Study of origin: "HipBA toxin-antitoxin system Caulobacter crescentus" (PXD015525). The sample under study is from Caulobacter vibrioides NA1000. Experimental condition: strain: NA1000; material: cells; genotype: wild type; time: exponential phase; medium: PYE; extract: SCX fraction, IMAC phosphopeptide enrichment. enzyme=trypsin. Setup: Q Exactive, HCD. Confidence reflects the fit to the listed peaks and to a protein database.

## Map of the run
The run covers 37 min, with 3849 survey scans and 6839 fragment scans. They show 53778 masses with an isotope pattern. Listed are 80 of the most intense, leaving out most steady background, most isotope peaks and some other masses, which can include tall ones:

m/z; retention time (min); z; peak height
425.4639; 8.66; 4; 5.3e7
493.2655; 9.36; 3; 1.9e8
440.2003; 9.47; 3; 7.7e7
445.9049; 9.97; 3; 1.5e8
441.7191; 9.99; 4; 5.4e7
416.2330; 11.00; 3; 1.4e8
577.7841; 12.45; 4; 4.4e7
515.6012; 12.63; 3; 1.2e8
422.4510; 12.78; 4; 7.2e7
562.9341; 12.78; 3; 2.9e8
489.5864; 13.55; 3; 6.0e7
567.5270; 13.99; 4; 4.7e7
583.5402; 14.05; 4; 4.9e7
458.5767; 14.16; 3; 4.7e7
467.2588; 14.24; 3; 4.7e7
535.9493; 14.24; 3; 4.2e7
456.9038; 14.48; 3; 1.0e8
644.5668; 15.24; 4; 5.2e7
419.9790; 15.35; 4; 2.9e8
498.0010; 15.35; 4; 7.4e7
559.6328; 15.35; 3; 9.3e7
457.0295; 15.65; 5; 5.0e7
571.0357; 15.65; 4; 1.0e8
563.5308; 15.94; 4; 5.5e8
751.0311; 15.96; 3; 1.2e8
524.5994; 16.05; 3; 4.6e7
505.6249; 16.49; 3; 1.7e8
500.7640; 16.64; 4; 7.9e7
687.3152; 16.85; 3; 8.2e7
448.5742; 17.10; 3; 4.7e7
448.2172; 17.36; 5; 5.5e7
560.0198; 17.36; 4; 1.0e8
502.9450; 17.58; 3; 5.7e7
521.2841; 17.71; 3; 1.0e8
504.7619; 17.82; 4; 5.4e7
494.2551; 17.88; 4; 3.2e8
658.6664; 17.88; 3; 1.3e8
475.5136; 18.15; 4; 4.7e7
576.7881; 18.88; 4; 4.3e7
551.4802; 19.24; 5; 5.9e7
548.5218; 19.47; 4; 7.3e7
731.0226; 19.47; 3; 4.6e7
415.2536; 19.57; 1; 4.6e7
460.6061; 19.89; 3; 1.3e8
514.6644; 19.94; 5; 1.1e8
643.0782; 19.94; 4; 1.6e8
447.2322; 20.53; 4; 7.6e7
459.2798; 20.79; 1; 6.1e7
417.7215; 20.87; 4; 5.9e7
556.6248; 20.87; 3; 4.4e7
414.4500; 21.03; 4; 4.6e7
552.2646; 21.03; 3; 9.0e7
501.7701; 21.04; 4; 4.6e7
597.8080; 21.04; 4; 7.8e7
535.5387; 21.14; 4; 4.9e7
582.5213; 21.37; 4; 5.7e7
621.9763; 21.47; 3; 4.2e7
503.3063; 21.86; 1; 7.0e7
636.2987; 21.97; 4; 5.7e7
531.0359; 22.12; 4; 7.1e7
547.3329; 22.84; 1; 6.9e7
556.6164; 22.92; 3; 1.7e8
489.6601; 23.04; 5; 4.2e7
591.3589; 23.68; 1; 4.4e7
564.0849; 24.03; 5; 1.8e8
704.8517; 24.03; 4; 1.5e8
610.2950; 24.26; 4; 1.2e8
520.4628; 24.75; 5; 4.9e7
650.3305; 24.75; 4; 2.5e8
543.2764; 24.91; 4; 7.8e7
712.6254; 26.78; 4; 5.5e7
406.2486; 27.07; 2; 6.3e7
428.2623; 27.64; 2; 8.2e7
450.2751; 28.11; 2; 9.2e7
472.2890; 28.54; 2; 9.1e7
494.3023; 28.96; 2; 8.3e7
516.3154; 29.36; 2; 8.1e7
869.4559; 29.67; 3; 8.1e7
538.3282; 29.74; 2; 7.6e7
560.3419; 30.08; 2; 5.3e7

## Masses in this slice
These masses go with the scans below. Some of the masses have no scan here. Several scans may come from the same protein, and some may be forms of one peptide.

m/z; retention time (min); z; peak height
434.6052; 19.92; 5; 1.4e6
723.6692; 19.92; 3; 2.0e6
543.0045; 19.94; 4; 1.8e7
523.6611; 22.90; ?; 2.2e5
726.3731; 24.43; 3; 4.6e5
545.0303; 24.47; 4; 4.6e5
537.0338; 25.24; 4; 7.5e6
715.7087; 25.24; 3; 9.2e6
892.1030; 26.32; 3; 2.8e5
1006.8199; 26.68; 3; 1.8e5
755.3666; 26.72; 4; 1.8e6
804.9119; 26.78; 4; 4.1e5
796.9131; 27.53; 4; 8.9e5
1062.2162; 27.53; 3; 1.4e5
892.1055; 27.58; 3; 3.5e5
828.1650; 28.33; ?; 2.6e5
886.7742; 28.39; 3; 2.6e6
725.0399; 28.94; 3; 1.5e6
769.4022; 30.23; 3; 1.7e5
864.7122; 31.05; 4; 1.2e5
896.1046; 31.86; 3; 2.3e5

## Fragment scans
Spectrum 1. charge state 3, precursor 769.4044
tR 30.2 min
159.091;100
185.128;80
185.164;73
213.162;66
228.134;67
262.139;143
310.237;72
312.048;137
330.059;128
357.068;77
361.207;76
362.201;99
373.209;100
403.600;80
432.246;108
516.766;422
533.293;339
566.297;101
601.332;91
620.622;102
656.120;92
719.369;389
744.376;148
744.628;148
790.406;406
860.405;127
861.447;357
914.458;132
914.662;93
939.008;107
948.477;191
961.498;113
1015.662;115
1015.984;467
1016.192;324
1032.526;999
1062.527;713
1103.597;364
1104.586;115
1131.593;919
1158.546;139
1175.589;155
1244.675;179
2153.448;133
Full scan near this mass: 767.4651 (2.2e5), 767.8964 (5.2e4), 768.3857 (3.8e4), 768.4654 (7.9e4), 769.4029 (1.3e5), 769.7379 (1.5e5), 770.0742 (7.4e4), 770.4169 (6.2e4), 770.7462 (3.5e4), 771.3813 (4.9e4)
Peak labels: 262.14 -> y2 +DK | 361.21 -> y3 +V | 432.25 -> y4 +A | 533.29 -> y5 +T | 719.37 -> y6 +W | 790.41 -> y7 +A | 861.45 -> y8 +A | 948.48 -> y9 +S | 1062.53 -> y10 +N | 1175.59 -> y11 +I | 961.50 -> b9 | 1032.53 -> b10 +A | 516.77 -> b10++ | 1131.59 -> b11 +V | 566.30 -> b11++ | 1244.68 -> b12 +I | 1103.60 -> a11 | 185.16 -> int VI-CO | 213.16 -> int VI | 228.13 -> int IN | 159.09 -> Imm-W
Peptide matches:
  AAFEARPFAAVINSAAWTAVDK (99%)
Source protein: dTDP-4-dehydrorhamnose reductase (CCNA_01198, A0A0H3C6R2)

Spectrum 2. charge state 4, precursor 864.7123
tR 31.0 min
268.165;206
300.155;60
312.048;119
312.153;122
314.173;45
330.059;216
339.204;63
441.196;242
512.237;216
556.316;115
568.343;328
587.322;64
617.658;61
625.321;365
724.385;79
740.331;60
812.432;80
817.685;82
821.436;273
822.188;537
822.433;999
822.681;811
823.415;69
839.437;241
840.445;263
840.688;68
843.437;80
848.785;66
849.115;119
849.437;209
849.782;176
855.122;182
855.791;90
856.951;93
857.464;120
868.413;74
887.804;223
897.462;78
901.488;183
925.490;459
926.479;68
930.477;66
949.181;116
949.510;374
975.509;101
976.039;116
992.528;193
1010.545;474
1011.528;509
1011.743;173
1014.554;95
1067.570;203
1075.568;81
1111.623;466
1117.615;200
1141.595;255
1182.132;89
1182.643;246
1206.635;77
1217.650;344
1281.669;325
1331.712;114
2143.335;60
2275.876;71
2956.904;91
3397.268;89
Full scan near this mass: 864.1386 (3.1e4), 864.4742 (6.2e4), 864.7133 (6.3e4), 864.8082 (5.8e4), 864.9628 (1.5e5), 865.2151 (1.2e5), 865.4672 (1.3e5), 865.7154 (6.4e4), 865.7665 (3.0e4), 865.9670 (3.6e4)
Peak labels: 1331.71 -> y12 | 821.44 -> y15++ +GPR | 856.95 -> y16++ +A | 925.49 -> y17++ +H | 1010.55 -> y19++ +AV | 1117.62 -> y21++ +TI | 1182.13 -> y22++ +E | 1217.65 -> y23++ +A | 1281.67 -> y24++ +Q | 887.80 -> y25+++ +V | 949.18 -> y27+++ +AL | 822.19 -> y31++++ | 268.17 -> b3 +VAP | 812.43 -> y15-H2O++ | 1075.57 -> b11-H2O | 300.16 -> int VEA | 312.15 -> int PDV | 314.17 -> int EAL | 441.20 -> int PDVE | 512.24 -> int PDVEA | 625.32 -> int PDVEAL | 822.43 -> y31++++ M+1 | 822.68 -> y31++++ M+2 | 949.51 -> y27+++ M+1 | 1182.64 -> y22++ M+1
Peptide matches:
  VAPDVEALVQAETIAVHAGPRPYEDQAVLGAIR (90%)
Source protein: DeoR-family transcriptional regulator (CCNA_01151, A0A0H3C5Q6)

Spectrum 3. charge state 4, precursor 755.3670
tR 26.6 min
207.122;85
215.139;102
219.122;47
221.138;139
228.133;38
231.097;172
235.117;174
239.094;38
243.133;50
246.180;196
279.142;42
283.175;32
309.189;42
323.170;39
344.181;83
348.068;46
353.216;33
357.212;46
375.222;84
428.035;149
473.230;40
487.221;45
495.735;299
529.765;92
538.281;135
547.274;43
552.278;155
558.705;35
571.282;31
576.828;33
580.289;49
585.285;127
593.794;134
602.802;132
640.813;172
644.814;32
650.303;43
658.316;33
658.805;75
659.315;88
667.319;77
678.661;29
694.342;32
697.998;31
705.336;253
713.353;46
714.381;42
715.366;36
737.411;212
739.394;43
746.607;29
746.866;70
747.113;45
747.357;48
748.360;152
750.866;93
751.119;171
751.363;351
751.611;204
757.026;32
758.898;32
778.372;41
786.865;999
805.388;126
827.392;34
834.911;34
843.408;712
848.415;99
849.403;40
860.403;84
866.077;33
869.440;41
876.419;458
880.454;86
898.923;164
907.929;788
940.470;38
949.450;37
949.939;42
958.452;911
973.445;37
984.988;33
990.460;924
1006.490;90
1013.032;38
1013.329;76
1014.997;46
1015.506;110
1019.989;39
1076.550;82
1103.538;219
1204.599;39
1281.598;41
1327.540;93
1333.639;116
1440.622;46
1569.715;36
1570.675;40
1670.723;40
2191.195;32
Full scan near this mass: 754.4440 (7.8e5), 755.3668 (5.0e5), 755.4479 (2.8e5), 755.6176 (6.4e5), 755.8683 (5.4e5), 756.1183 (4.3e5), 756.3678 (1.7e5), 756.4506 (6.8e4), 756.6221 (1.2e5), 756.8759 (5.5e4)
Peak labels: 246.18 -> y2 +VK | 375.22 -> y3 +E | 547.27 -> y5 +GD | 694.34 -> y6 +F | 751.36 -> y7 +G | 640.81 -> y12++ | 705.34 -> y13++ +E | 786.87 -> y14++ +Y | 843.41 -> y15++ +I | 907.93 -> y16++ +E | 958.45 -> y17++ +T | 1015.00 -> y18++ +L | 748.36 -> b6 | 805.39 -> b7 +G | 876.42 -> b8 +A | 990.46 -> b9 +N | 495.74 -> b9++ | 1103.54 -> b10 +L | 552.28 -> b10++ | 1204.60 -> b11 +T | 602.80 -> b11++ | 1333.64 -> b12 +E | 667.32 -> b12++ | 357.21 -> y3-H2O | 473.23 -> y4-NH3 | 898.92 -> y16-H2O++ | 949.45 -> y17-H2O++ | 949.94 -> y17-NH3++ | 1006.49 -> y18-NH3++ | 973.45 -> b9-NH3 | 487.22 -> b9-NH3++ | 593.79 -> b11-H2O++ | 658.32 -> b12-H2O++ | 658.81 -> b12-NH3++ | 750.87 -> precursor-H2O++++ | 215.14 -> int LT | 228.13 -> int NL | 231.10 -> int TE | 243.13 -> int EI | 344.18 -> int LTE | 751.12 -> precursor-H2O++++ M+1 | 1015.51 -> y18++ M+1
Peptide matches:
  YGLREEGANLTEIYENTRASGFGDEVK (99%)
Source protein: Glutamyl-tRNA(Gln) amidotransferase subunit A (gatA, B8GZJ5)

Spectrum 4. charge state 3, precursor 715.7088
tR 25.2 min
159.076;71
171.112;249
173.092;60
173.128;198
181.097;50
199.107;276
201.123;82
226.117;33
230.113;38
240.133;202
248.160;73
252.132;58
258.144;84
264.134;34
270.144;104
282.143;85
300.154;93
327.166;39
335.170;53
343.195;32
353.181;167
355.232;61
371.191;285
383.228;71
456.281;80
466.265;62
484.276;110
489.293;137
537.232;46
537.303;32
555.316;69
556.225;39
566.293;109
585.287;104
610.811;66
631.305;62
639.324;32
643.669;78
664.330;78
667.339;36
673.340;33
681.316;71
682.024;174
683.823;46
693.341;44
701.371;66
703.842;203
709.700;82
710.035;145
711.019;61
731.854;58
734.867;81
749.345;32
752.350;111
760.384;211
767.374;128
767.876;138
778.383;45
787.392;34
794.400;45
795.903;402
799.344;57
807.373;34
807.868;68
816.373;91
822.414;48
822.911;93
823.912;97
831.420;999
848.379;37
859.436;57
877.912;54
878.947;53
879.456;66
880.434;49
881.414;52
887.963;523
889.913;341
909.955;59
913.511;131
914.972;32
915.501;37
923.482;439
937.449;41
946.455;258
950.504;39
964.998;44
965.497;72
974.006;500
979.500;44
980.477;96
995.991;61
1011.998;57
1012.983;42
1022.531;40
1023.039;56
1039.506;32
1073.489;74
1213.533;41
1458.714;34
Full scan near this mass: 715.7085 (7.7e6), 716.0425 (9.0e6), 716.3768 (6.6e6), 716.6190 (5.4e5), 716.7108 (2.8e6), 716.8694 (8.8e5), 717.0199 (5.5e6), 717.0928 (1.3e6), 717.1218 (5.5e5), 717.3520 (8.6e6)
Peak labels: 489.29 -> y3 +RWK | 701.37 -> y5 +PD | 610.81 -> y9++ | 703.84 -> y11++ +GE | 760.38 -> y12++ +I | 795.90 -> y13++ +A | 831.42 -> y14++ +A | 887.96 -> y15++ +I | 923.48 -> y16++ +A | 974.01 -> y17++ +T | 1022.53 -> y18++ +P | 682.02 -> y18+++ | 199.11 -> b2 +TP | 300.15 -> b3 +T | 371.19 -> b4 +A | 484.28 -> b5 +I | 555.32 -> b6 +A | 787.39 -> y13-NH3++ | 822.41 -> y14-H2O++ | 822.91 -> y14-NH3++ | 879.46 -> y15-NH3++ | 914.97 -> y16-NH3++ | 965.00 -> y17-H2O++ | 965.50 -> y17-NH3++ | 181.10 -> b2-H2O | 282.14 -> b3-H2O | 353.18 -> b4-H2O | 466.27 -> b5-H2O | 537.30 -> b6-H2O | 171.11 -> a2 | 343.20 -> a4 | 456.28 -> a5 | 709.70 -> precursor-H2O+++ | 710.04 -> precursor-NH3+++ | 173.09 -> int TA | 252.13 -> int PTA-H2O | 270.14 -> int PTA | 383.23 -> int PTAI | 1023.04 -> y18++ M+1
Peptide matches:
  TPTAIAAIGEYAREPDRWK (99%)
Source protein: Zinc dependent phospholipase C/S1-P1 nuclease-family protein (CCNA_01183, A0A0H3C6P5)

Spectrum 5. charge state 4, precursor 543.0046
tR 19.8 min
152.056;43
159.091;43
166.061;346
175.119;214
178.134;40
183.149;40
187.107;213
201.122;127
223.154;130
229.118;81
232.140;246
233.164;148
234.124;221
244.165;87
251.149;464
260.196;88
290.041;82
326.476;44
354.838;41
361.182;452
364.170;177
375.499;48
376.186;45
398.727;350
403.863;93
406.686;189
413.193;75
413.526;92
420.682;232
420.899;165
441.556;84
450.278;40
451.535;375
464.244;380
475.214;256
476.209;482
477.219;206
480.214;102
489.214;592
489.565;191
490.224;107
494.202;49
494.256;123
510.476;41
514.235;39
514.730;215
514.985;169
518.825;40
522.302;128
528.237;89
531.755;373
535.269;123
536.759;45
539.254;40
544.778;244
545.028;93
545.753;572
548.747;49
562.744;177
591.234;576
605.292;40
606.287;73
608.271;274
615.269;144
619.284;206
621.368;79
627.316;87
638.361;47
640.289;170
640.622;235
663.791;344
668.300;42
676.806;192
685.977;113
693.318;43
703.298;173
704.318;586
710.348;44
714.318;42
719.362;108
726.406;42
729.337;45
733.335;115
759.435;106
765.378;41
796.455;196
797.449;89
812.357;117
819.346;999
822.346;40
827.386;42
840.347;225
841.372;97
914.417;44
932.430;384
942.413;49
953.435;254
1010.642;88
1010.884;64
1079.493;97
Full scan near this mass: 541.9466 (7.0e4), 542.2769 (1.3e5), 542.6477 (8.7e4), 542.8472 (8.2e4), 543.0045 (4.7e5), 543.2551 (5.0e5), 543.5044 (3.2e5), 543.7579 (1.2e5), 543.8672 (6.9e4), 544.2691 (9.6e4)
Peak labels: 175.12 -> y1 +R | 232.14 -> y2 +G | 361.18 -> y3 +E | 476.21 -> y4 +D | 591.23 -> y5 +D | 704.32 -> y6 +L | 819.35 -> y7 +D | 932.43 -> y8 +L | 1079.49 -> y9 +F | 640.29 -> y17+++ | 685.98 -> y18+++ +H | 514.73 -> y18++++ | 251.15 -> b2 +IH | 953.44 -> b9 | 477.22 -> b9++ | 545.75 -> b10++ +H | 364.17 -> b10+++ | 619.28 -> b11++ +F | 413.19 -> b11+++ | 733.34 -> b13++ +LD | 914.42 -> y8-H2O | 223.15 -> a2 | 376.19 -> int FLD | 413.53 -> b11+++ M+1 | 514.99 -> y18++++ M+1 | 640.62 -> y17+++ M+1
Peptide matches:
  IHGTDRDSAHFLDLDDEGR (99%)
Source protein: Zinc dependent phospholipase C/S1-P1 nuclease-family protein (CCNA_01183, A0A0H3C6P5)

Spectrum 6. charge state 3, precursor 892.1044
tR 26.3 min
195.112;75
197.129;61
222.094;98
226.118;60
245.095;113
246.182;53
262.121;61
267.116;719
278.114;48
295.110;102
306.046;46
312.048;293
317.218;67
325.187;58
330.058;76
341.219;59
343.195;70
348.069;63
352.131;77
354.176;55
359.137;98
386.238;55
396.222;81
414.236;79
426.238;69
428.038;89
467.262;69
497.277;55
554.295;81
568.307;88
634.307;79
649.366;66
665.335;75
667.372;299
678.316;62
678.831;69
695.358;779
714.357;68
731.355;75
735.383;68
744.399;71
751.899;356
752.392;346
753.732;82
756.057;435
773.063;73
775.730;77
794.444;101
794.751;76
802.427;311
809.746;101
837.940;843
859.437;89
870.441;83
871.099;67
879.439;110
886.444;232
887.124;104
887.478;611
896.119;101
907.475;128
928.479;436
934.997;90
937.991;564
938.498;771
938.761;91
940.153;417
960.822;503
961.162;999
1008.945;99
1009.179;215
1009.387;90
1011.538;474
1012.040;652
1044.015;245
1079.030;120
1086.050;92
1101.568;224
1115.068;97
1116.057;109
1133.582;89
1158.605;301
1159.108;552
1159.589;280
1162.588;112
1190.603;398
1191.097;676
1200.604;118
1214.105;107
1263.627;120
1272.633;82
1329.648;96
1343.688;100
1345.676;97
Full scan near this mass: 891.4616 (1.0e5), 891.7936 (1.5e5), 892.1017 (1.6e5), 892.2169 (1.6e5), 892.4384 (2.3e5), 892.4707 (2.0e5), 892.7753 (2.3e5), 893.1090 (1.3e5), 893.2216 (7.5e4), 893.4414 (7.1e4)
Peak labels: 752.39 -> y6 | 695.36 -> y12++ | 751.90 -> y13++ +L | 802.43 -> y14++ +T | 837.94 -> y15++ +A | 887.48 -> y16++ +V | 937.99 -> y17++ +T | 1011.54 -> y18++ +F | 1133.58 -> y20++ +PM[Oxidation] | 1190.60 -> y22++ +GG | 295.11 -> b2 +MY | 352.13 -> b3 +G | 1158.61 -> y22-CH4SO++ | 1263.63 -> y23-NH3++ | 267.12 -> a2 | 278.11 -> int YGG | 359.14 -> int GGPM[Oxidation] | 938.50 -> y17++ M+1 | 1012.04 -> y18++ M+1 | 1159.11 -> y22-CH4SO++ M+1 | 1191.10 -> y22++ M+1
Peptide matches:
  MYGGPM[Oxidation]FTVATLPPTRADYETALR (90%)
Source protein: Zinc dependent phospholipase C/S1-P1 nuclease-family protein (CCNA_01183, A0A0H3C6P5)

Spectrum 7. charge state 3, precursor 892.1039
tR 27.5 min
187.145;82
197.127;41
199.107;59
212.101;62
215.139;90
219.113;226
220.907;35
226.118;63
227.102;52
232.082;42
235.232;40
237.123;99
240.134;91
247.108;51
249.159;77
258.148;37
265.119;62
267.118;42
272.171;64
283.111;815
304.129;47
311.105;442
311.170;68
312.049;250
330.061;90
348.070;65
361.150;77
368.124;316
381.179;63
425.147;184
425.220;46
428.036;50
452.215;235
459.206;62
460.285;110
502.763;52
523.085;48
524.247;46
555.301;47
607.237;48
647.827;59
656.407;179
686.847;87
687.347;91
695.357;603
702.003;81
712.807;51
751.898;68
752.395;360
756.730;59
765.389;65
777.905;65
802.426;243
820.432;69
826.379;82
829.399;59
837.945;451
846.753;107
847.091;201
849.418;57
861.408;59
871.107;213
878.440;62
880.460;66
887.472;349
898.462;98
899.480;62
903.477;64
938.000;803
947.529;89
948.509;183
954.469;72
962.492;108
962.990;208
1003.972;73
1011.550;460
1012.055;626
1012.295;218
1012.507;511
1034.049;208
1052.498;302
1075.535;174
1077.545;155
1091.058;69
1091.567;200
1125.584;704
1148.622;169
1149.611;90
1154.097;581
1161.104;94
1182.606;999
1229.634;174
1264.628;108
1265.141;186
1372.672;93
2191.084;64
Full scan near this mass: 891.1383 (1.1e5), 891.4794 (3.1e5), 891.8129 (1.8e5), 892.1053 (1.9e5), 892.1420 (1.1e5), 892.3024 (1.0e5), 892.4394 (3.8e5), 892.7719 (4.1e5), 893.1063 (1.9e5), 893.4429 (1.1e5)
The same precursor as scan 6. A modification may sit on another residue here, which would move the fragments between the two sites. The peaks in common include scan 6's y6, y12++, y13++, y14++, y15++, y16++, y17++ and y18++.
Peak labels: 460.29 -> y4 | 752.40 -> y6 +YE | 695.36 -> y12++ | 751.90 -> y13++ +L | 802.43 -> y14++ +T | 837.95 -> y15++ +A | 887.47 -> y16++ +V | 938.00 -> y17++ +T | 1011.55 -> y18++ +F | 1125.58 -> y20++ +PM | 1154.10 -> y21++ +G | 1182.61 -> y22++ +G | 311.11 -> b2 +M[Oxidation]Y | 368.12 -> b3 +G | 425.15 -> b4 +G | 849.42 -> y7-H2O | 1077.55 -> y9-NH3 | 1372.67 -> y12-NH3 | 686.85 -> y12-NH3++ | 247.11 -> b2-CH4SO | 304.13 -> b3-CH4SO | 361.15 -> b4-CH4SO | 283.11 -> a2 | 187.15 -> int TL-CO | 197.13 -> int TL-H2O | 199.11 -> int PT | 212.10 -> int GGP | 215.14 -> int TL | 687.35 -> y12-NH3++ M+1 | 1012.06 -> y18++ M+1
Peptide matches:
  M[Oxidation]YGGPMFTVATLPPTRADYETALR (99%)
Source protein: Zinc dependent phospholipase C/S1-P1 nuclease-family protein (CCNA_01183, A0A0H3C6P5)

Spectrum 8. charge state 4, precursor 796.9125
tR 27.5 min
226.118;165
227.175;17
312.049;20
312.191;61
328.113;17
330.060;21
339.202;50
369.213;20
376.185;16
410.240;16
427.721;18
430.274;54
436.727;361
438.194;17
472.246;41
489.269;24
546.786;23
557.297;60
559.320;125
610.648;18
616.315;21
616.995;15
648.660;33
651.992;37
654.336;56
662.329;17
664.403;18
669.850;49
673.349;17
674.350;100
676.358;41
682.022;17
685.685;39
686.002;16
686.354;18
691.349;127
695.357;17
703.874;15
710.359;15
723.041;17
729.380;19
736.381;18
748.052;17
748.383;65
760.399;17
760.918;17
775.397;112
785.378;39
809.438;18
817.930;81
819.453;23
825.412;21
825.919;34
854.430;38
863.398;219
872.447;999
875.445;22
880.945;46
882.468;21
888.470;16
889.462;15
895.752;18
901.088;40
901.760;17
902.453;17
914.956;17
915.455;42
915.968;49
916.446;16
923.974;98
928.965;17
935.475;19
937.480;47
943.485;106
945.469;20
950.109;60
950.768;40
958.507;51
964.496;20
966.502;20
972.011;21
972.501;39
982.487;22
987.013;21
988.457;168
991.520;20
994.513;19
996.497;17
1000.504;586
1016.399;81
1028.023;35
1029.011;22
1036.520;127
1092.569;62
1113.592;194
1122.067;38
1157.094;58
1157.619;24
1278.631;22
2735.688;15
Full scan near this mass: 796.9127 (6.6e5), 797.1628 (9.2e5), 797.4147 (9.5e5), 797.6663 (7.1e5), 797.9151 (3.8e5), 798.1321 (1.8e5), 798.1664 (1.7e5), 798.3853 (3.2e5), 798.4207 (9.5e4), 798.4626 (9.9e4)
Peak labels: 430.27 -> y4 | 559.32 -> y5 +E | 674.35 -> y6 +D | 775.40 -> y7 +T | 872.45 -> y8 +P | 436.73 -> y8++ | 943.49 -> y9 +A | 472.25 -> y9++ | 1000.50 -> y10 +G | 1113.59 -> y11 +L | 557.30 -> y11++ | 669.85 -> y13++ +PQ | 312.19 -> b3 +TPL | 369.21 -> b4 +G | 410.24 -> b8++ | 489.27 -> b10++ +TG | 1092.57 -> b11 +D | 546.79 -> b11++ | 1278.63 -> b12 +W | 703.87 -> b13++ +K | 817.93 -> b15++ +ID | 923.97 -> b17++ +PD | 616.32 -> b17+++ | 972.50 -> b18++ +P | 648.66 -> b18+++ | 1036.52 -> b19++ +Q | 691.35 -> b19+++ | 748.05 -> b21+++ +LG | 1157.09 -> b22++ +A | 854.43 -> y8-H2O | 427.72 -> y8-H2O++ | 982.49 -> y10-H2O | 880.95 -> y17-H2O++ | 664.40 -> b7-H2O | 695.36 -> b13-NH3++ | 914.96 -> b17-H2O++ | 915.46 -> b17-NH3++ | 1028.02 -> b19-NH3++ | 226.12 -> int PQ | 328.11 -> int DPD | 339.20 -> int PQL
Peptide matches:
  TPLGTVLHTGDWKIDPDPQLGAPTDEAAIR (99%)
Source protein: Metal-dependent hydrolase (CCNA_02012, A0A0H3C8R5)

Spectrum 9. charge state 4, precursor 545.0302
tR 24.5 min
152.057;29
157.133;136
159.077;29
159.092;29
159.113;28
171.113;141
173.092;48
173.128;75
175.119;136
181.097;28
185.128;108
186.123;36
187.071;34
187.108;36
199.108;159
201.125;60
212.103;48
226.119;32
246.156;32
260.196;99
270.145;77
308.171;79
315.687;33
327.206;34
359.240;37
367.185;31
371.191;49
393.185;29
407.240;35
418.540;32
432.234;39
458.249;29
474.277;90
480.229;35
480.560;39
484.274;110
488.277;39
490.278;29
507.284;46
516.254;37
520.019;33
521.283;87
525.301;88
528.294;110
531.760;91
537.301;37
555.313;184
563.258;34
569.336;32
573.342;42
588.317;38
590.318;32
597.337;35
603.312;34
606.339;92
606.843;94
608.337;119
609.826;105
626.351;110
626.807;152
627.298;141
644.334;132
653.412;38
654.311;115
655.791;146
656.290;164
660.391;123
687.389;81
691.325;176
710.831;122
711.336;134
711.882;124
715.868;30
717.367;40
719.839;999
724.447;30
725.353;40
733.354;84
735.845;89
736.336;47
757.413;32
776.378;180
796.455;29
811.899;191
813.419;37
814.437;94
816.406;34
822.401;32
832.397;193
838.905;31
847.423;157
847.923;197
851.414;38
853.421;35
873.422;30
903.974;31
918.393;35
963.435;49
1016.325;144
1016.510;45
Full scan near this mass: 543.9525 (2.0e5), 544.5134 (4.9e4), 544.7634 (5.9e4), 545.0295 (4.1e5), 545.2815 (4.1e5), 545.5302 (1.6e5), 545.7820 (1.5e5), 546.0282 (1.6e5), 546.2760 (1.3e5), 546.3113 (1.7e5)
Relative to scan 4, this peptide measures about 31.99 Da heavier. Shared peaks include that scan's b2, b4, b5 and b6. Moved by the same mass, divided by the ion's charge: that scan's y3 to 521.28, y9++ to 626.81, y11++ to 719.84, y12++ to 776.38, y13++ to 811.90.
Peak labels: 521.28 -> y3 +RW[Dioxidation]K | 367.19 -> y5++ +PD | 626.81 -> y9++ | 691.33 -> y10++ +E | 719.84 -> y11++ +G | 480.23 -> y11+++ | 776.38 -> y12++ +I | 811.90 -> y13++ +A | 847.42 -> y14++ +A | 199.11 -> b2 +TP | 371.19 -> b4 +TA | 484.27 -> b5 +I | 555.31 -> b6 +A | 626.35 -> b7 +A | 796.46 -> b9 +IG | 710.83 -> y11-H2O++ | 838.91 -> y14-NH3++ | 181.10 -> b2-H2O | 537.30 -> b6-H2O | 608.34 -> b7-H2O | 171.11 -> a2 | 157.13 -> int AI-CO | 159.08 -> int GE-CO | 173.09 -> int TA | 185.13 -> int AI | 187.07 -> int GE | 270.15 -> int PTA | 525.30 -> int PTAIAA | 159.09 -> Imm-W | 480.56 -> y11+++ M+1 | 711.34 -> y11-H2O++ M+1 | 847.92 -> y14++ M+1
Peptide matches:
  TPTAIAAIGEYAREPDRW[Dioxidation]K (85%)
Source protein: Zinc dependent phospholipase C/S1-P1 nuclease-family protein (CCNA_01183, A0A0H3C6P5)

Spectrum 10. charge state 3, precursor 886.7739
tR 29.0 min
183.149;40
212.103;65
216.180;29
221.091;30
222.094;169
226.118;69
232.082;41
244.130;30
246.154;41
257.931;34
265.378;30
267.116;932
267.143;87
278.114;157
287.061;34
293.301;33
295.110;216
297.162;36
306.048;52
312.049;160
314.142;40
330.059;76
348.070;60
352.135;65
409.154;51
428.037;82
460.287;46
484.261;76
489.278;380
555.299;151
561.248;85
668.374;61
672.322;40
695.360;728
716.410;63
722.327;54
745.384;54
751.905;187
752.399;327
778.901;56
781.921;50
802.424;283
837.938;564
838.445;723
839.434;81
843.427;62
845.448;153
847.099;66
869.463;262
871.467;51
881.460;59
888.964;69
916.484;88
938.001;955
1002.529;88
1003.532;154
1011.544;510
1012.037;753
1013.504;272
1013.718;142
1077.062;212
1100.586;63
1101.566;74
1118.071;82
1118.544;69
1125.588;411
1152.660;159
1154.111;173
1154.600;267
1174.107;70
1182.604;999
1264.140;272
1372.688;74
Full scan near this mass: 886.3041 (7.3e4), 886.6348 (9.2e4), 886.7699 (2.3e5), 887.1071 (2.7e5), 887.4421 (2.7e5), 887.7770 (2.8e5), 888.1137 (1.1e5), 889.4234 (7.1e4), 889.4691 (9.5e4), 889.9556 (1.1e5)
Compared with scan 7, the neutral mass is about 15.99 Da lighter. Shared peaks include that scan's y13++, y14++, y15++, y17++, y18++, y20++, y21++ and y22++. Moved by the same mass: that scan's b2 to 295.11, b3 to 352.14, b4 to 409.15.
Peak labels: 460.29 -> y4 | 752.40 -> y6 +YE | 695.36 -> y12++ | 751.91 -> y13++ +L | 802.42 -> y14++ +T | 837.94 -> y15++ +A | 938.00 -> y17++ +TV | 1011.54 -> y18++ +F | 1077.06 -> y19++ +M | 1125.59 -> y20++ +P | 1154.11 -> y21++ +G | 1182.60 -> y22++ +G | 1264.14 -> y23++ +Y | 295.11 -> b2 +MY | 352.14 -> b3 +G | 409.15 -> b4 +G | 1372.69 -> y12-NH3 | 1002.53 -> y18-H2O++ | 1174.11 -> y22-NH3++ | 267.12 -> a2 | 212.10 -> int GGP | 221.09 -> int YG | 278.11 -> int YGG | 838.45 -> y15++ M+1 | 1012.04 -> y18++ M+1
Peptide matches:
  MYGGPMFTVATLPPTRADYETALR (99%)
Source protein: Zinc dependent phospholipase C/S1-P1 nuclease-family protein (CCNA_01183, A0A0H3C6P5)

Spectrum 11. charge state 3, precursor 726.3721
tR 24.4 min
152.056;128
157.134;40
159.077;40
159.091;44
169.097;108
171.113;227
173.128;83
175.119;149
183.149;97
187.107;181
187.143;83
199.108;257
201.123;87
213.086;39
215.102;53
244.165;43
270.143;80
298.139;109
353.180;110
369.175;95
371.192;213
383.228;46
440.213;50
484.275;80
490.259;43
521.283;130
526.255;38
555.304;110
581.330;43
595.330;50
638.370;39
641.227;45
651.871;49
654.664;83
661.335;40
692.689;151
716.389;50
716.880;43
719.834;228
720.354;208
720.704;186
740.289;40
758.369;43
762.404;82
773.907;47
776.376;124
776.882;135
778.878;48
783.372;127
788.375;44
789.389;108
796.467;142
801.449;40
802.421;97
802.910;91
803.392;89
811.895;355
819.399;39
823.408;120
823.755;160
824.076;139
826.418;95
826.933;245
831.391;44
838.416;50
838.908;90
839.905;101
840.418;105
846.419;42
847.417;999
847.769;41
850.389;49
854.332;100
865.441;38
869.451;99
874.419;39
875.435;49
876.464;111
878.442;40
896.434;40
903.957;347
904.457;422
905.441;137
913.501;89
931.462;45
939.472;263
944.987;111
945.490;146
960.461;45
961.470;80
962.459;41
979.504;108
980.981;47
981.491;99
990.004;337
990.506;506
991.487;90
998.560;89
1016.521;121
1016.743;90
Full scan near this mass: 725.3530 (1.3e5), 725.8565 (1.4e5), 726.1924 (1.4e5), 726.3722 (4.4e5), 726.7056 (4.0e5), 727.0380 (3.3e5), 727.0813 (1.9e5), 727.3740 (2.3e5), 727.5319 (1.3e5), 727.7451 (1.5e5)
The same neutral mass as scan 9, in a different charge state and at about the same time. Shared peaks include that scan's b5, b6, b9, y3, y11++, y12++, y13++ and y14++.
Peak labels: 521.28 -> y3 +RW[Dioxidation]K | 719.83 -> y11++ | 776.38 -> y12++ +I | 811.90 -> y13++ +A | 847.42 -> y14++ +A | 903.96 -> y15++ +I | 939.47 -> y16++ +A | 990.00 -> y17++ +T | 692.69 -> y18+++ +P | 199.11 -> b2 +TP | 371.19 -> b4 +TA | 484.28 -> b5 +I | 555.30 -> b6 +A | 796.47 -> b9 +AIG | 803.39 -> y13-NH3++ | 838.42 -> y14-H2O++ | 838.91 -> y14-NH3++ | 980.98 -> y17-H2O++ | 981.49 -> y17-NH3++ | 353.18 -> b4-H2O | 762.40 -> b15-H2O++ | 171.11 -> a2 | 720.35 -> precursor-H2O+++ | 720.70 -> precursor-NH3+++ | 213.09 -> int PD | 270.14 -> int PTA | 383.23 -> int PTAI | 159.09 -> Imm-W | 776.88 -> y12++ M+1 | 904.46 -> y15++ M+1 | 990.51 -> y17++ M+1
Peptide matches:
  TPTAIAAIGEYAREPDRW[Dioxidation]K (85%)
Source protein: Zinc dependent phospholipase C/S1-P1 nuclease-family protein (CCNA_01183, A0A0H3C6P5)

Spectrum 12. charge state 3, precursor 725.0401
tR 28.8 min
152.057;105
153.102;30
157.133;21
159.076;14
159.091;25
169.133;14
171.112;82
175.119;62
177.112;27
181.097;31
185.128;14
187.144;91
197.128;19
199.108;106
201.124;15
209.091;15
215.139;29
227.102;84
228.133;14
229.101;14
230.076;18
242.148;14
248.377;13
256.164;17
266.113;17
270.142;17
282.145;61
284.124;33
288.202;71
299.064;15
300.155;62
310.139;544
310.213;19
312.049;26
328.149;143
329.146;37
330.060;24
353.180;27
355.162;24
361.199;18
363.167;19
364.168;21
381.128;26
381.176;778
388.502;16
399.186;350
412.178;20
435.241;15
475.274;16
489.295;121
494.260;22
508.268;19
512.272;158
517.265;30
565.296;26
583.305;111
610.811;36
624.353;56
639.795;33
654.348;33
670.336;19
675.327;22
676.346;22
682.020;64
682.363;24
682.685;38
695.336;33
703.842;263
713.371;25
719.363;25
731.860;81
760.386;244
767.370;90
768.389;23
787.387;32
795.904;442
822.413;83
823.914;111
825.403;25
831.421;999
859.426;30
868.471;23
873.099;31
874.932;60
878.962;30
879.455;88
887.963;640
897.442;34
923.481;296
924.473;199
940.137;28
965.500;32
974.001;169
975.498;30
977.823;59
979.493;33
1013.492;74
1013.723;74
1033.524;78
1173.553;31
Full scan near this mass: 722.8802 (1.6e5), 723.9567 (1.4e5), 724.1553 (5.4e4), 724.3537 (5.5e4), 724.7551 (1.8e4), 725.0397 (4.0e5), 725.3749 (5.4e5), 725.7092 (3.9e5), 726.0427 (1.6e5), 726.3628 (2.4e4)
Against scan 4, this peptide measures about 27.99 Da heavier. Shared peaks include scan 4's y11++, y12++, y13++, y14++, y15++, y16++, y17++ and y18+++. Moved by the same mass: that scan's b2 to 227.10, b3 to 328.15, b4 to 399.19, b5 to 512.27, b6 to 583.31.
Peak labels: 489.30 -> y3 +RWK | 610.81 -> y9++ | 675.33 -> y10++ +E | 703.84 -> y11++ +G | 760.39 -> y12++ +I | 795.90 -> y13++ +A | 831.42 -> y14++ +A | 887.96 -> y15++ +I | 923.48 -> y16++ +A | 974.00 -> y17++ +T | 682.02 -> y18+++ +P | 227.10 -> b2 +[Formyl]-TP | 328.15 -> b3 +T | 399.19 -> b4 +A | 512.27 -> b5 +I | 583.31 -> b6 +A | 654.35 -> b7 +A | 695.34 -> y11-NH3++ | 787.39 -> y13-NH3++ | 822.41 -> y14-H2O++ | 878.96 -> y15-H2O++ | 879.46 -> y15-NH3++ | 965.50 -> y17-NH3++ | 209.09 -> b2-H2O | 310.14 -> b3-H2O | 381.18 -> b4-H2O | 494.26 -> b5-H2O | 565.30 -> b6-H2O | 199.11 -> a2 | 300.16 -> a3 | 719.36 -> precursor-NH3+++ | 157.13 -> int AI-CO | 171.11 -> int IG | 185.13 -> int AI | 242.15 -> int AIG | 256.16 -> int AIA | 270.14 -> int PTA | 159.09 -> Imm-W
Peptide matches:
  [Formyl]-TPTAIAAIGEYAREPDRWK (90%)
Source protein: Zinc dependent phospholipase C/S1-P1 nuclease-family protein (CCNA_01183, A0A0H3C6P5)

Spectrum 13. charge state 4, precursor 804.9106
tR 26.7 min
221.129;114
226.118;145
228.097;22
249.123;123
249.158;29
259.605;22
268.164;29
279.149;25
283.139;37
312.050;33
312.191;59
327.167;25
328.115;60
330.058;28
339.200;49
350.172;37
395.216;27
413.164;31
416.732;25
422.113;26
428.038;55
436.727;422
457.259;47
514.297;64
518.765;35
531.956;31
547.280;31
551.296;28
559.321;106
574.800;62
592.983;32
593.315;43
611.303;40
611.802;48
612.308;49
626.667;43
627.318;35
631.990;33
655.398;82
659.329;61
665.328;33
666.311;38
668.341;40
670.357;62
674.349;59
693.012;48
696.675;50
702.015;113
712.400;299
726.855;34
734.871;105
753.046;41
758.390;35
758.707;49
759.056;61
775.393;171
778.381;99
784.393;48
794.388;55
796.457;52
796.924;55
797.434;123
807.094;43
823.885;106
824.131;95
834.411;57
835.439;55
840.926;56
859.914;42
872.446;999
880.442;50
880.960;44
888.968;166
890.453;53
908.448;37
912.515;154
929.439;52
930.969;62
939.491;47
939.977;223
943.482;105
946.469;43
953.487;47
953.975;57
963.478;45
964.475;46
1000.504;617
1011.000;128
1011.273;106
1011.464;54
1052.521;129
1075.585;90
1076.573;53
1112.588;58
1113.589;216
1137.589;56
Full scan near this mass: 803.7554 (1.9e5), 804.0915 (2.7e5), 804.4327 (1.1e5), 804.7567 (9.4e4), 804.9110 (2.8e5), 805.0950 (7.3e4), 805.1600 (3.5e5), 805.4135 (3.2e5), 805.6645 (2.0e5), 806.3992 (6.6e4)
Peak labels: 559.32 -> y5 | 674.35 -> y6 +D | 775.39 -> y7 +T | 872.45 -> y8 +P | 436.73 -> y8++ | 943.48 -> y9 +A | 1000.50 -> y10 +G | 1113.59 -> y11 +L | 312.19 -> b3 +TPL | 659.33 -> b18+++ | 1052.52 -> b19++ +Q | 702.02 -> b19+++ | 226.12 -> int PQ | 268.16 -> int PLG | 327.17 -> int GAPT | 328.12 -> int DPD | 339.20 -> int PQL
Peptide matches:
  TPLGTVLHTGDW[Dioxidation]KIDPDPQLGAPTDEAAIR (30%)
Source protein: Metal-dependent hydrolase (CCNA_02012, A0A0H3C8R5), if the peptide is right

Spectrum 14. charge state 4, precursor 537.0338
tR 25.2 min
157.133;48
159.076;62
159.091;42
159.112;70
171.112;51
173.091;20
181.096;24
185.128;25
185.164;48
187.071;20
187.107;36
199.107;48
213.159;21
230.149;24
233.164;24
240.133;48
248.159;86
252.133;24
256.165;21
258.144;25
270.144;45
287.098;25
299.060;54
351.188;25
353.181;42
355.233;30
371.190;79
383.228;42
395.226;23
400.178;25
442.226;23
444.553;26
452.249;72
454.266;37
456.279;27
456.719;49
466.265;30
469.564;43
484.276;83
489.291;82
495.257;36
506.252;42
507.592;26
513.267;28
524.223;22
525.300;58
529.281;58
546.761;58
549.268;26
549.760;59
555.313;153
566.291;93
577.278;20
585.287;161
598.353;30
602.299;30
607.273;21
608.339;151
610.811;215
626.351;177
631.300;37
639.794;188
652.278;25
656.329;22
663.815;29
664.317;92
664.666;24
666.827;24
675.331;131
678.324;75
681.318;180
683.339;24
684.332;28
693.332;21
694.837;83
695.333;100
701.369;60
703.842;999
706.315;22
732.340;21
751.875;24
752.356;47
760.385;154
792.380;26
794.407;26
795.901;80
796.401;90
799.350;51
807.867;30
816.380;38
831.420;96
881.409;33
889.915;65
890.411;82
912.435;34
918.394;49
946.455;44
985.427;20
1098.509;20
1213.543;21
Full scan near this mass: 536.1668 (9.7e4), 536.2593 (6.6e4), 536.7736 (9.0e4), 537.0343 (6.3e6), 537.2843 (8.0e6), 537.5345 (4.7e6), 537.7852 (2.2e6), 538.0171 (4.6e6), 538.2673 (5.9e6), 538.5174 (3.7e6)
Same neutral mass as scan 4, at another charge and at about the same time. Shared peaks include that scan's b6, y3, y5, y9++, y11++, y12++, y13++ and y14++.
Peak labels: 489.29 -> y3 +RWK | 701.37 -> y5 +PD | 351.19 -> y5++ | 529.28 -> y8++ +ARE | 610.81 -> y9++ +Y | 675.33 -> y10++ +E | 703.84 -> y11++ +G | 469.56 -> y11+++ | 760.39 -> y12++ +I | 795.90 -> y13++ +A | 831.42 -> y14++ +A | 199.11 -> b2 +TP | 371.19 -> b4 +TA | 484.28 -> b5 +I | 555.31 -> b6 +A | 626.35 -> b7 +A | 602.30 -> y9-NH3++ | 694.84 -> y11-H2O++ | 695.33 -> y11-NH3++ | 751.88 -> y12-NH3++ | 181.10 -> b2-H2O | 353.18 -> b4-H2O | 466.27 -> b5-H2O | 608.34 -> b7-H2O | 171.11 -> a2 | 456.28 -> a5 | 598.35 -> a7 | 157.13 -> int AI-CO | 173.09 -> int TA | 185.13 -> int AI | 187.07 -> int GE | 252.13 -> int PTA-H2O | 256.17 -> int AIA | 270.14 -> int PTA | 383.23 -> int PTAI | 454.27 -> int PTAIA | 525.30 -> int PTAIAA | 159.09 -> Imm-W | 796.40 -> y13++ M+1
Peptide matches:
  TPTAIAAIGEYAREPDRWK (98%)
Source protein: Zinc dependent phospholipase C/S1-P1 nuclease-family protein (CCNA_01183, A0A0H3C6P5)
Probably mixed in: ASVLFQHRDDWIDNGFTK, 4+, precursor 538.02. Ions: 159.08 -> b2 | 248.16 -> y2 | 258.14 -> b3 | 395.23 -> y3 | 452.25 -> y4 | 566.29 -> y5 | 681.32 -> y6 | 794.41 -> y7

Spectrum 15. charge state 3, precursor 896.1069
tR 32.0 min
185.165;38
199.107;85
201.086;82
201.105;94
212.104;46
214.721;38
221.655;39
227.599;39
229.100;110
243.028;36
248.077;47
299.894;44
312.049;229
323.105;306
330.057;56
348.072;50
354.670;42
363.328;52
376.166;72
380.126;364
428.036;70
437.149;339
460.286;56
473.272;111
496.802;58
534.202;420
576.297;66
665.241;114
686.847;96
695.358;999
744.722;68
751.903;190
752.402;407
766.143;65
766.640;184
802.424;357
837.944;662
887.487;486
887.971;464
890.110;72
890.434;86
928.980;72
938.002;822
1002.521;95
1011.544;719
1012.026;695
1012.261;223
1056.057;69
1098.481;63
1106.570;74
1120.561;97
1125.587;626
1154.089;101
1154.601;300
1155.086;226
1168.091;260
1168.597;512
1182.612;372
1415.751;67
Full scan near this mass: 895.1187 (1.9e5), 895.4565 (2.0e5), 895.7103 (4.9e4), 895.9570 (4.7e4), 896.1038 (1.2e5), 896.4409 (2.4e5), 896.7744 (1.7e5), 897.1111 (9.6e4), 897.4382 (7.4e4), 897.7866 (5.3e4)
Against scan 10, this peptide measures about 28.00 Da heavier. The peaks in common include that scan's y13++, y14++, y15++, y17++, y18++, y20++, y21++ and y22++. Moved by the same mass: scan 10's b2 to 323.11, b3 to 380.13, b4 to 437.15.
Peak labels: 460.29 -> y4 | 752.40 -> y6 +YE | 695.36 -> y12++ | 751.90 -> y13++ +L | 802.42 -> y14++ +T | 837.94 -> y15++ +A | 887.49 -> y16++ +V | 938.00 -> y17++ +T | 1011.54 -> y18++ +F | 1125.59 -> y20++ +PM | 1154.09 -> y21++ +G | 1182.61 -> y22++ +G | 323.11 -> b2 +[Formyl]-MY | 380.13 -> b3 +G | 437.15 -> b4 +G | 534.20 -> b5 +P | 665.24 -> b6 +M | 686.85 -> y12-NH3++ | 1002.52 -> y18-H2O++ | 890.11 -> precursor-H2O+++ | 890.43 -> precursor-NH3+++ | 199.11 -> int PT | 201.11 -> int PM-CO | 212.10 -> int GGP | 229.10 -> int PM | 376.17 -> int PMF
Peptide matches:
  [Formyl]-MYGGPMFTVATLPPTRADYETALR (90%)
Source protein: Zinc dependent phospholipase C/S1-P1 nuclease-family protein (CCNA_01183, A0A0H3C6P5)

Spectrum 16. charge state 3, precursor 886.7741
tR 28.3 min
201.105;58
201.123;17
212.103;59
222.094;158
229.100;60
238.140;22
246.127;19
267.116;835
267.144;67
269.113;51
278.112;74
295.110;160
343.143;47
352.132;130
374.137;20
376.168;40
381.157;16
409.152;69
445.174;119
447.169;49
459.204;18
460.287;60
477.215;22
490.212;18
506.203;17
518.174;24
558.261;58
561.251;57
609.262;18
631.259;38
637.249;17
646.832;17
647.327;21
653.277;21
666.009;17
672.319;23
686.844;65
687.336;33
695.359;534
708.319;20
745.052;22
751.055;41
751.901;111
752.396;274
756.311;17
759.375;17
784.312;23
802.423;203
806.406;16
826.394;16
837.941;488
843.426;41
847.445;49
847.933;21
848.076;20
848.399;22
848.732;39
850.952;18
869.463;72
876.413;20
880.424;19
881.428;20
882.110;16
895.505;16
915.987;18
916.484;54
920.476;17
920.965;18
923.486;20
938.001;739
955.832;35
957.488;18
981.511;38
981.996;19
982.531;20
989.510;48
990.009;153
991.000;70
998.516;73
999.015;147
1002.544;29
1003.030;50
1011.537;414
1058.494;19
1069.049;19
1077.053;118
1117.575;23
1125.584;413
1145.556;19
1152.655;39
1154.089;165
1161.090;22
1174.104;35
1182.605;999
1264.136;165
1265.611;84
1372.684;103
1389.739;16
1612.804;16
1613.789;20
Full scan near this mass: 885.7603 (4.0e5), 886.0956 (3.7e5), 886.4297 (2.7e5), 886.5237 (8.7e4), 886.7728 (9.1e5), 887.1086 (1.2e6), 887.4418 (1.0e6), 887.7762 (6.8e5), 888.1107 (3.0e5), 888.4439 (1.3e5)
Same precursor as scan 10. Shared peaks include scan 10's y15++, y17++, y18++, y19++, y20++, y21++, y22++ and y23++.
Peak labels: 460.29 -> y4 | 752.40 -> y6 +YE | 646.83 -> y11++ | 695.36 -> y12++ +P | 751.90 -> y13++ +L | 802.42 -> y14++ +T | 837.94 -> y15++ +A | 938.00 -> y17++ +TV | 1011.54 -> y18++ +F | 1077.05 -> y19++ +M | 1125.58 -> y20++ +P | 1154.09 -> y21++ +G | 1182.61 -> y22++ +G | 1264.14 -> y23++ +Y | 295.11 -> b2 +MY | 352.13 -> b3 +G | 409.15 -> b4 +G | 506.20 -> b5 +P | 637.25 -> b6 +M | 784.31 -> b7 +F | 1372.68 -> y12-NH3 | 686.84 -> y12-NH3++ | 1003.03 -> y18-NH3++ | 1174.10 -> y22-NH3++ | 267.12 -> a2 | 381.16 -> a4 | 201.11 -> int PM-CO | 201.12 -> int TV | 212.10 -> int GGP | 229.10 -> int PM | 278.11 -> int YGG | 343.14 -> int GGPM | 376.17 -> int PMF | 477.22 -> int PMFT
Peptide matches:
  MYGGPMFTVATLPPTRADYETALR (99%)
Source protein: Zinc dependent phospholipase C/S1-P1 nuclease-family protein (CCNA_01183, A0A0H3C6P5)

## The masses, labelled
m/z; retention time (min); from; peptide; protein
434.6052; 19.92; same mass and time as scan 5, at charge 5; IHGTDRDSAHFLDLDDEGR; Zinc dependent phospholipase C/S1-P1 nuclease-family protein (A0A0H3C6P5)
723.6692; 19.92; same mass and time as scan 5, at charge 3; IHGTDRDSAHFLDLDDEGR; Zinc dependent phospholipase C/S1-P1 nuclease-family protein (A0A0H3C6P5)
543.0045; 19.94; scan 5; IHGTDRDSAHFLDLDDEGR; Zinc dependent phospholipase C/S1-P1 nuclease-family protein (A0A0H3C6P5)
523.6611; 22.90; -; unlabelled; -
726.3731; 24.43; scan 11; TPTAIAAIGEYAREPDRW[Dioxidation]K; Zinc dependent phospholipase C/S1-P1 nuclease-family protein (A0A0H3C6P5)
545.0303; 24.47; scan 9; TPTAIAAIGEYAREPDRW[Dioxidation]K; Zinc dependent phospholipase C/S1-P1 nuclease-family protein (A0A0H3C6P5)
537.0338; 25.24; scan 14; TPTAIAAIGEYAREPDRWK; Zinc dependent phospholipase C/S1-P1 nuclease-family protein (A0A0H3C6P5)
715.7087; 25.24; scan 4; TPTAIAAIGEYAREPDRWK; Zinc dependent phospholipase C/S1-P1 nuclease-family protein (A0A0H3C6P5)
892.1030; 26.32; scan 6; MYGGPM[Oxidation]FTVATLPPTRADYETALR; Zinc dependent phospholipase C/S1-P1 nuclease-family protein (A0A0H3C6P5)
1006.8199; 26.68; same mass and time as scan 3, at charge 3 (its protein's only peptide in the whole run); YGLREEGANLTEIYENTRASGFGDEVK; gatA (rests on one peptide)
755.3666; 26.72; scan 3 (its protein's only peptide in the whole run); YGLREEGANLTEIYENTRASGFGDEVK; gatA (rests on one peptide)
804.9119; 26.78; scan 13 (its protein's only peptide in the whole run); TPLGTVLHTGDW[Dioxidation]KIDPDPQLGAPTDEAAIR (only a guess); Metal-dependent hydrolase (A0A0H3C8R5), if the peptide is right (rests on one peptide)
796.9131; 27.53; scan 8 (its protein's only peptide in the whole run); TPLGTVLHTGDWKIDPDPQLGAPTDEAAIR; Metal-dependent hydrolase (A0A0H3C8R5) (rests on one peptide)
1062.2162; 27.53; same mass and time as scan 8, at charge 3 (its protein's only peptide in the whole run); TPLGTVLHTGDWKIDPDPQLGAPTDEAAIR; Metal-dependent hydrolase (A0A0H3C8R5) (rests on one peptide)
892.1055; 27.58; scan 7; M[Oxidation]YGGPMFTVATLPPTRADYETALR; Zinc dependent phospholipase C/S1-P1 nuclease-family protein (A0A0H3C6P5)
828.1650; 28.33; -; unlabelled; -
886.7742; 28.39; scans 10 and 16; MYGGPMFTVATLPPTRADYETALR; Zinc dependent phospholipase C/S1-P1 nuclease-family protein (A0A0H3C6P5)
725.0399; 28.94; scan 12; [Formyl]-TPTAIAAIGEYAREPDRWK; Zinc dependent phospholipase C/S1-P1 nuclease-family protein (A0A0H3C6P5)
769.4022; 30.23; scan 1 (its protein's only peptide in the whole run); AAFEARPFAAVINSAAWTAVDK; dTDP-4-dehydrorhamnose reductase (A0A0H3C6R2) (rests on one peptide)
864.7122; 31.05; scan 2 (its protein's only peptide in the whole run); VAPDVEALVQAETIAVHAGPRPYEDQAVLGAIR; DeoR-family transcriptional regulator (A0A0H3C5Q6) (rests on one peptide)
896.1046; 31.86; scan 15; [Formyl]-MYGGPMFTVATLPPTRADYETALR; Zinc dependent phospholipase C/S1-P1 nuclease-family protein (A0A0H3C6P5)

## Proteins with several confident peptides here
- Scans 4, 5, 6, 7, 9, 10, 11, 12, 14, 15 and 16: 3 peptides of Zinc dependent phospholipase C/S1-P1 nuclease-family protein (CCNA_01183, A0A0H3C6P5). These scans cover residues 52-70 and 75-117 of its 342 residues.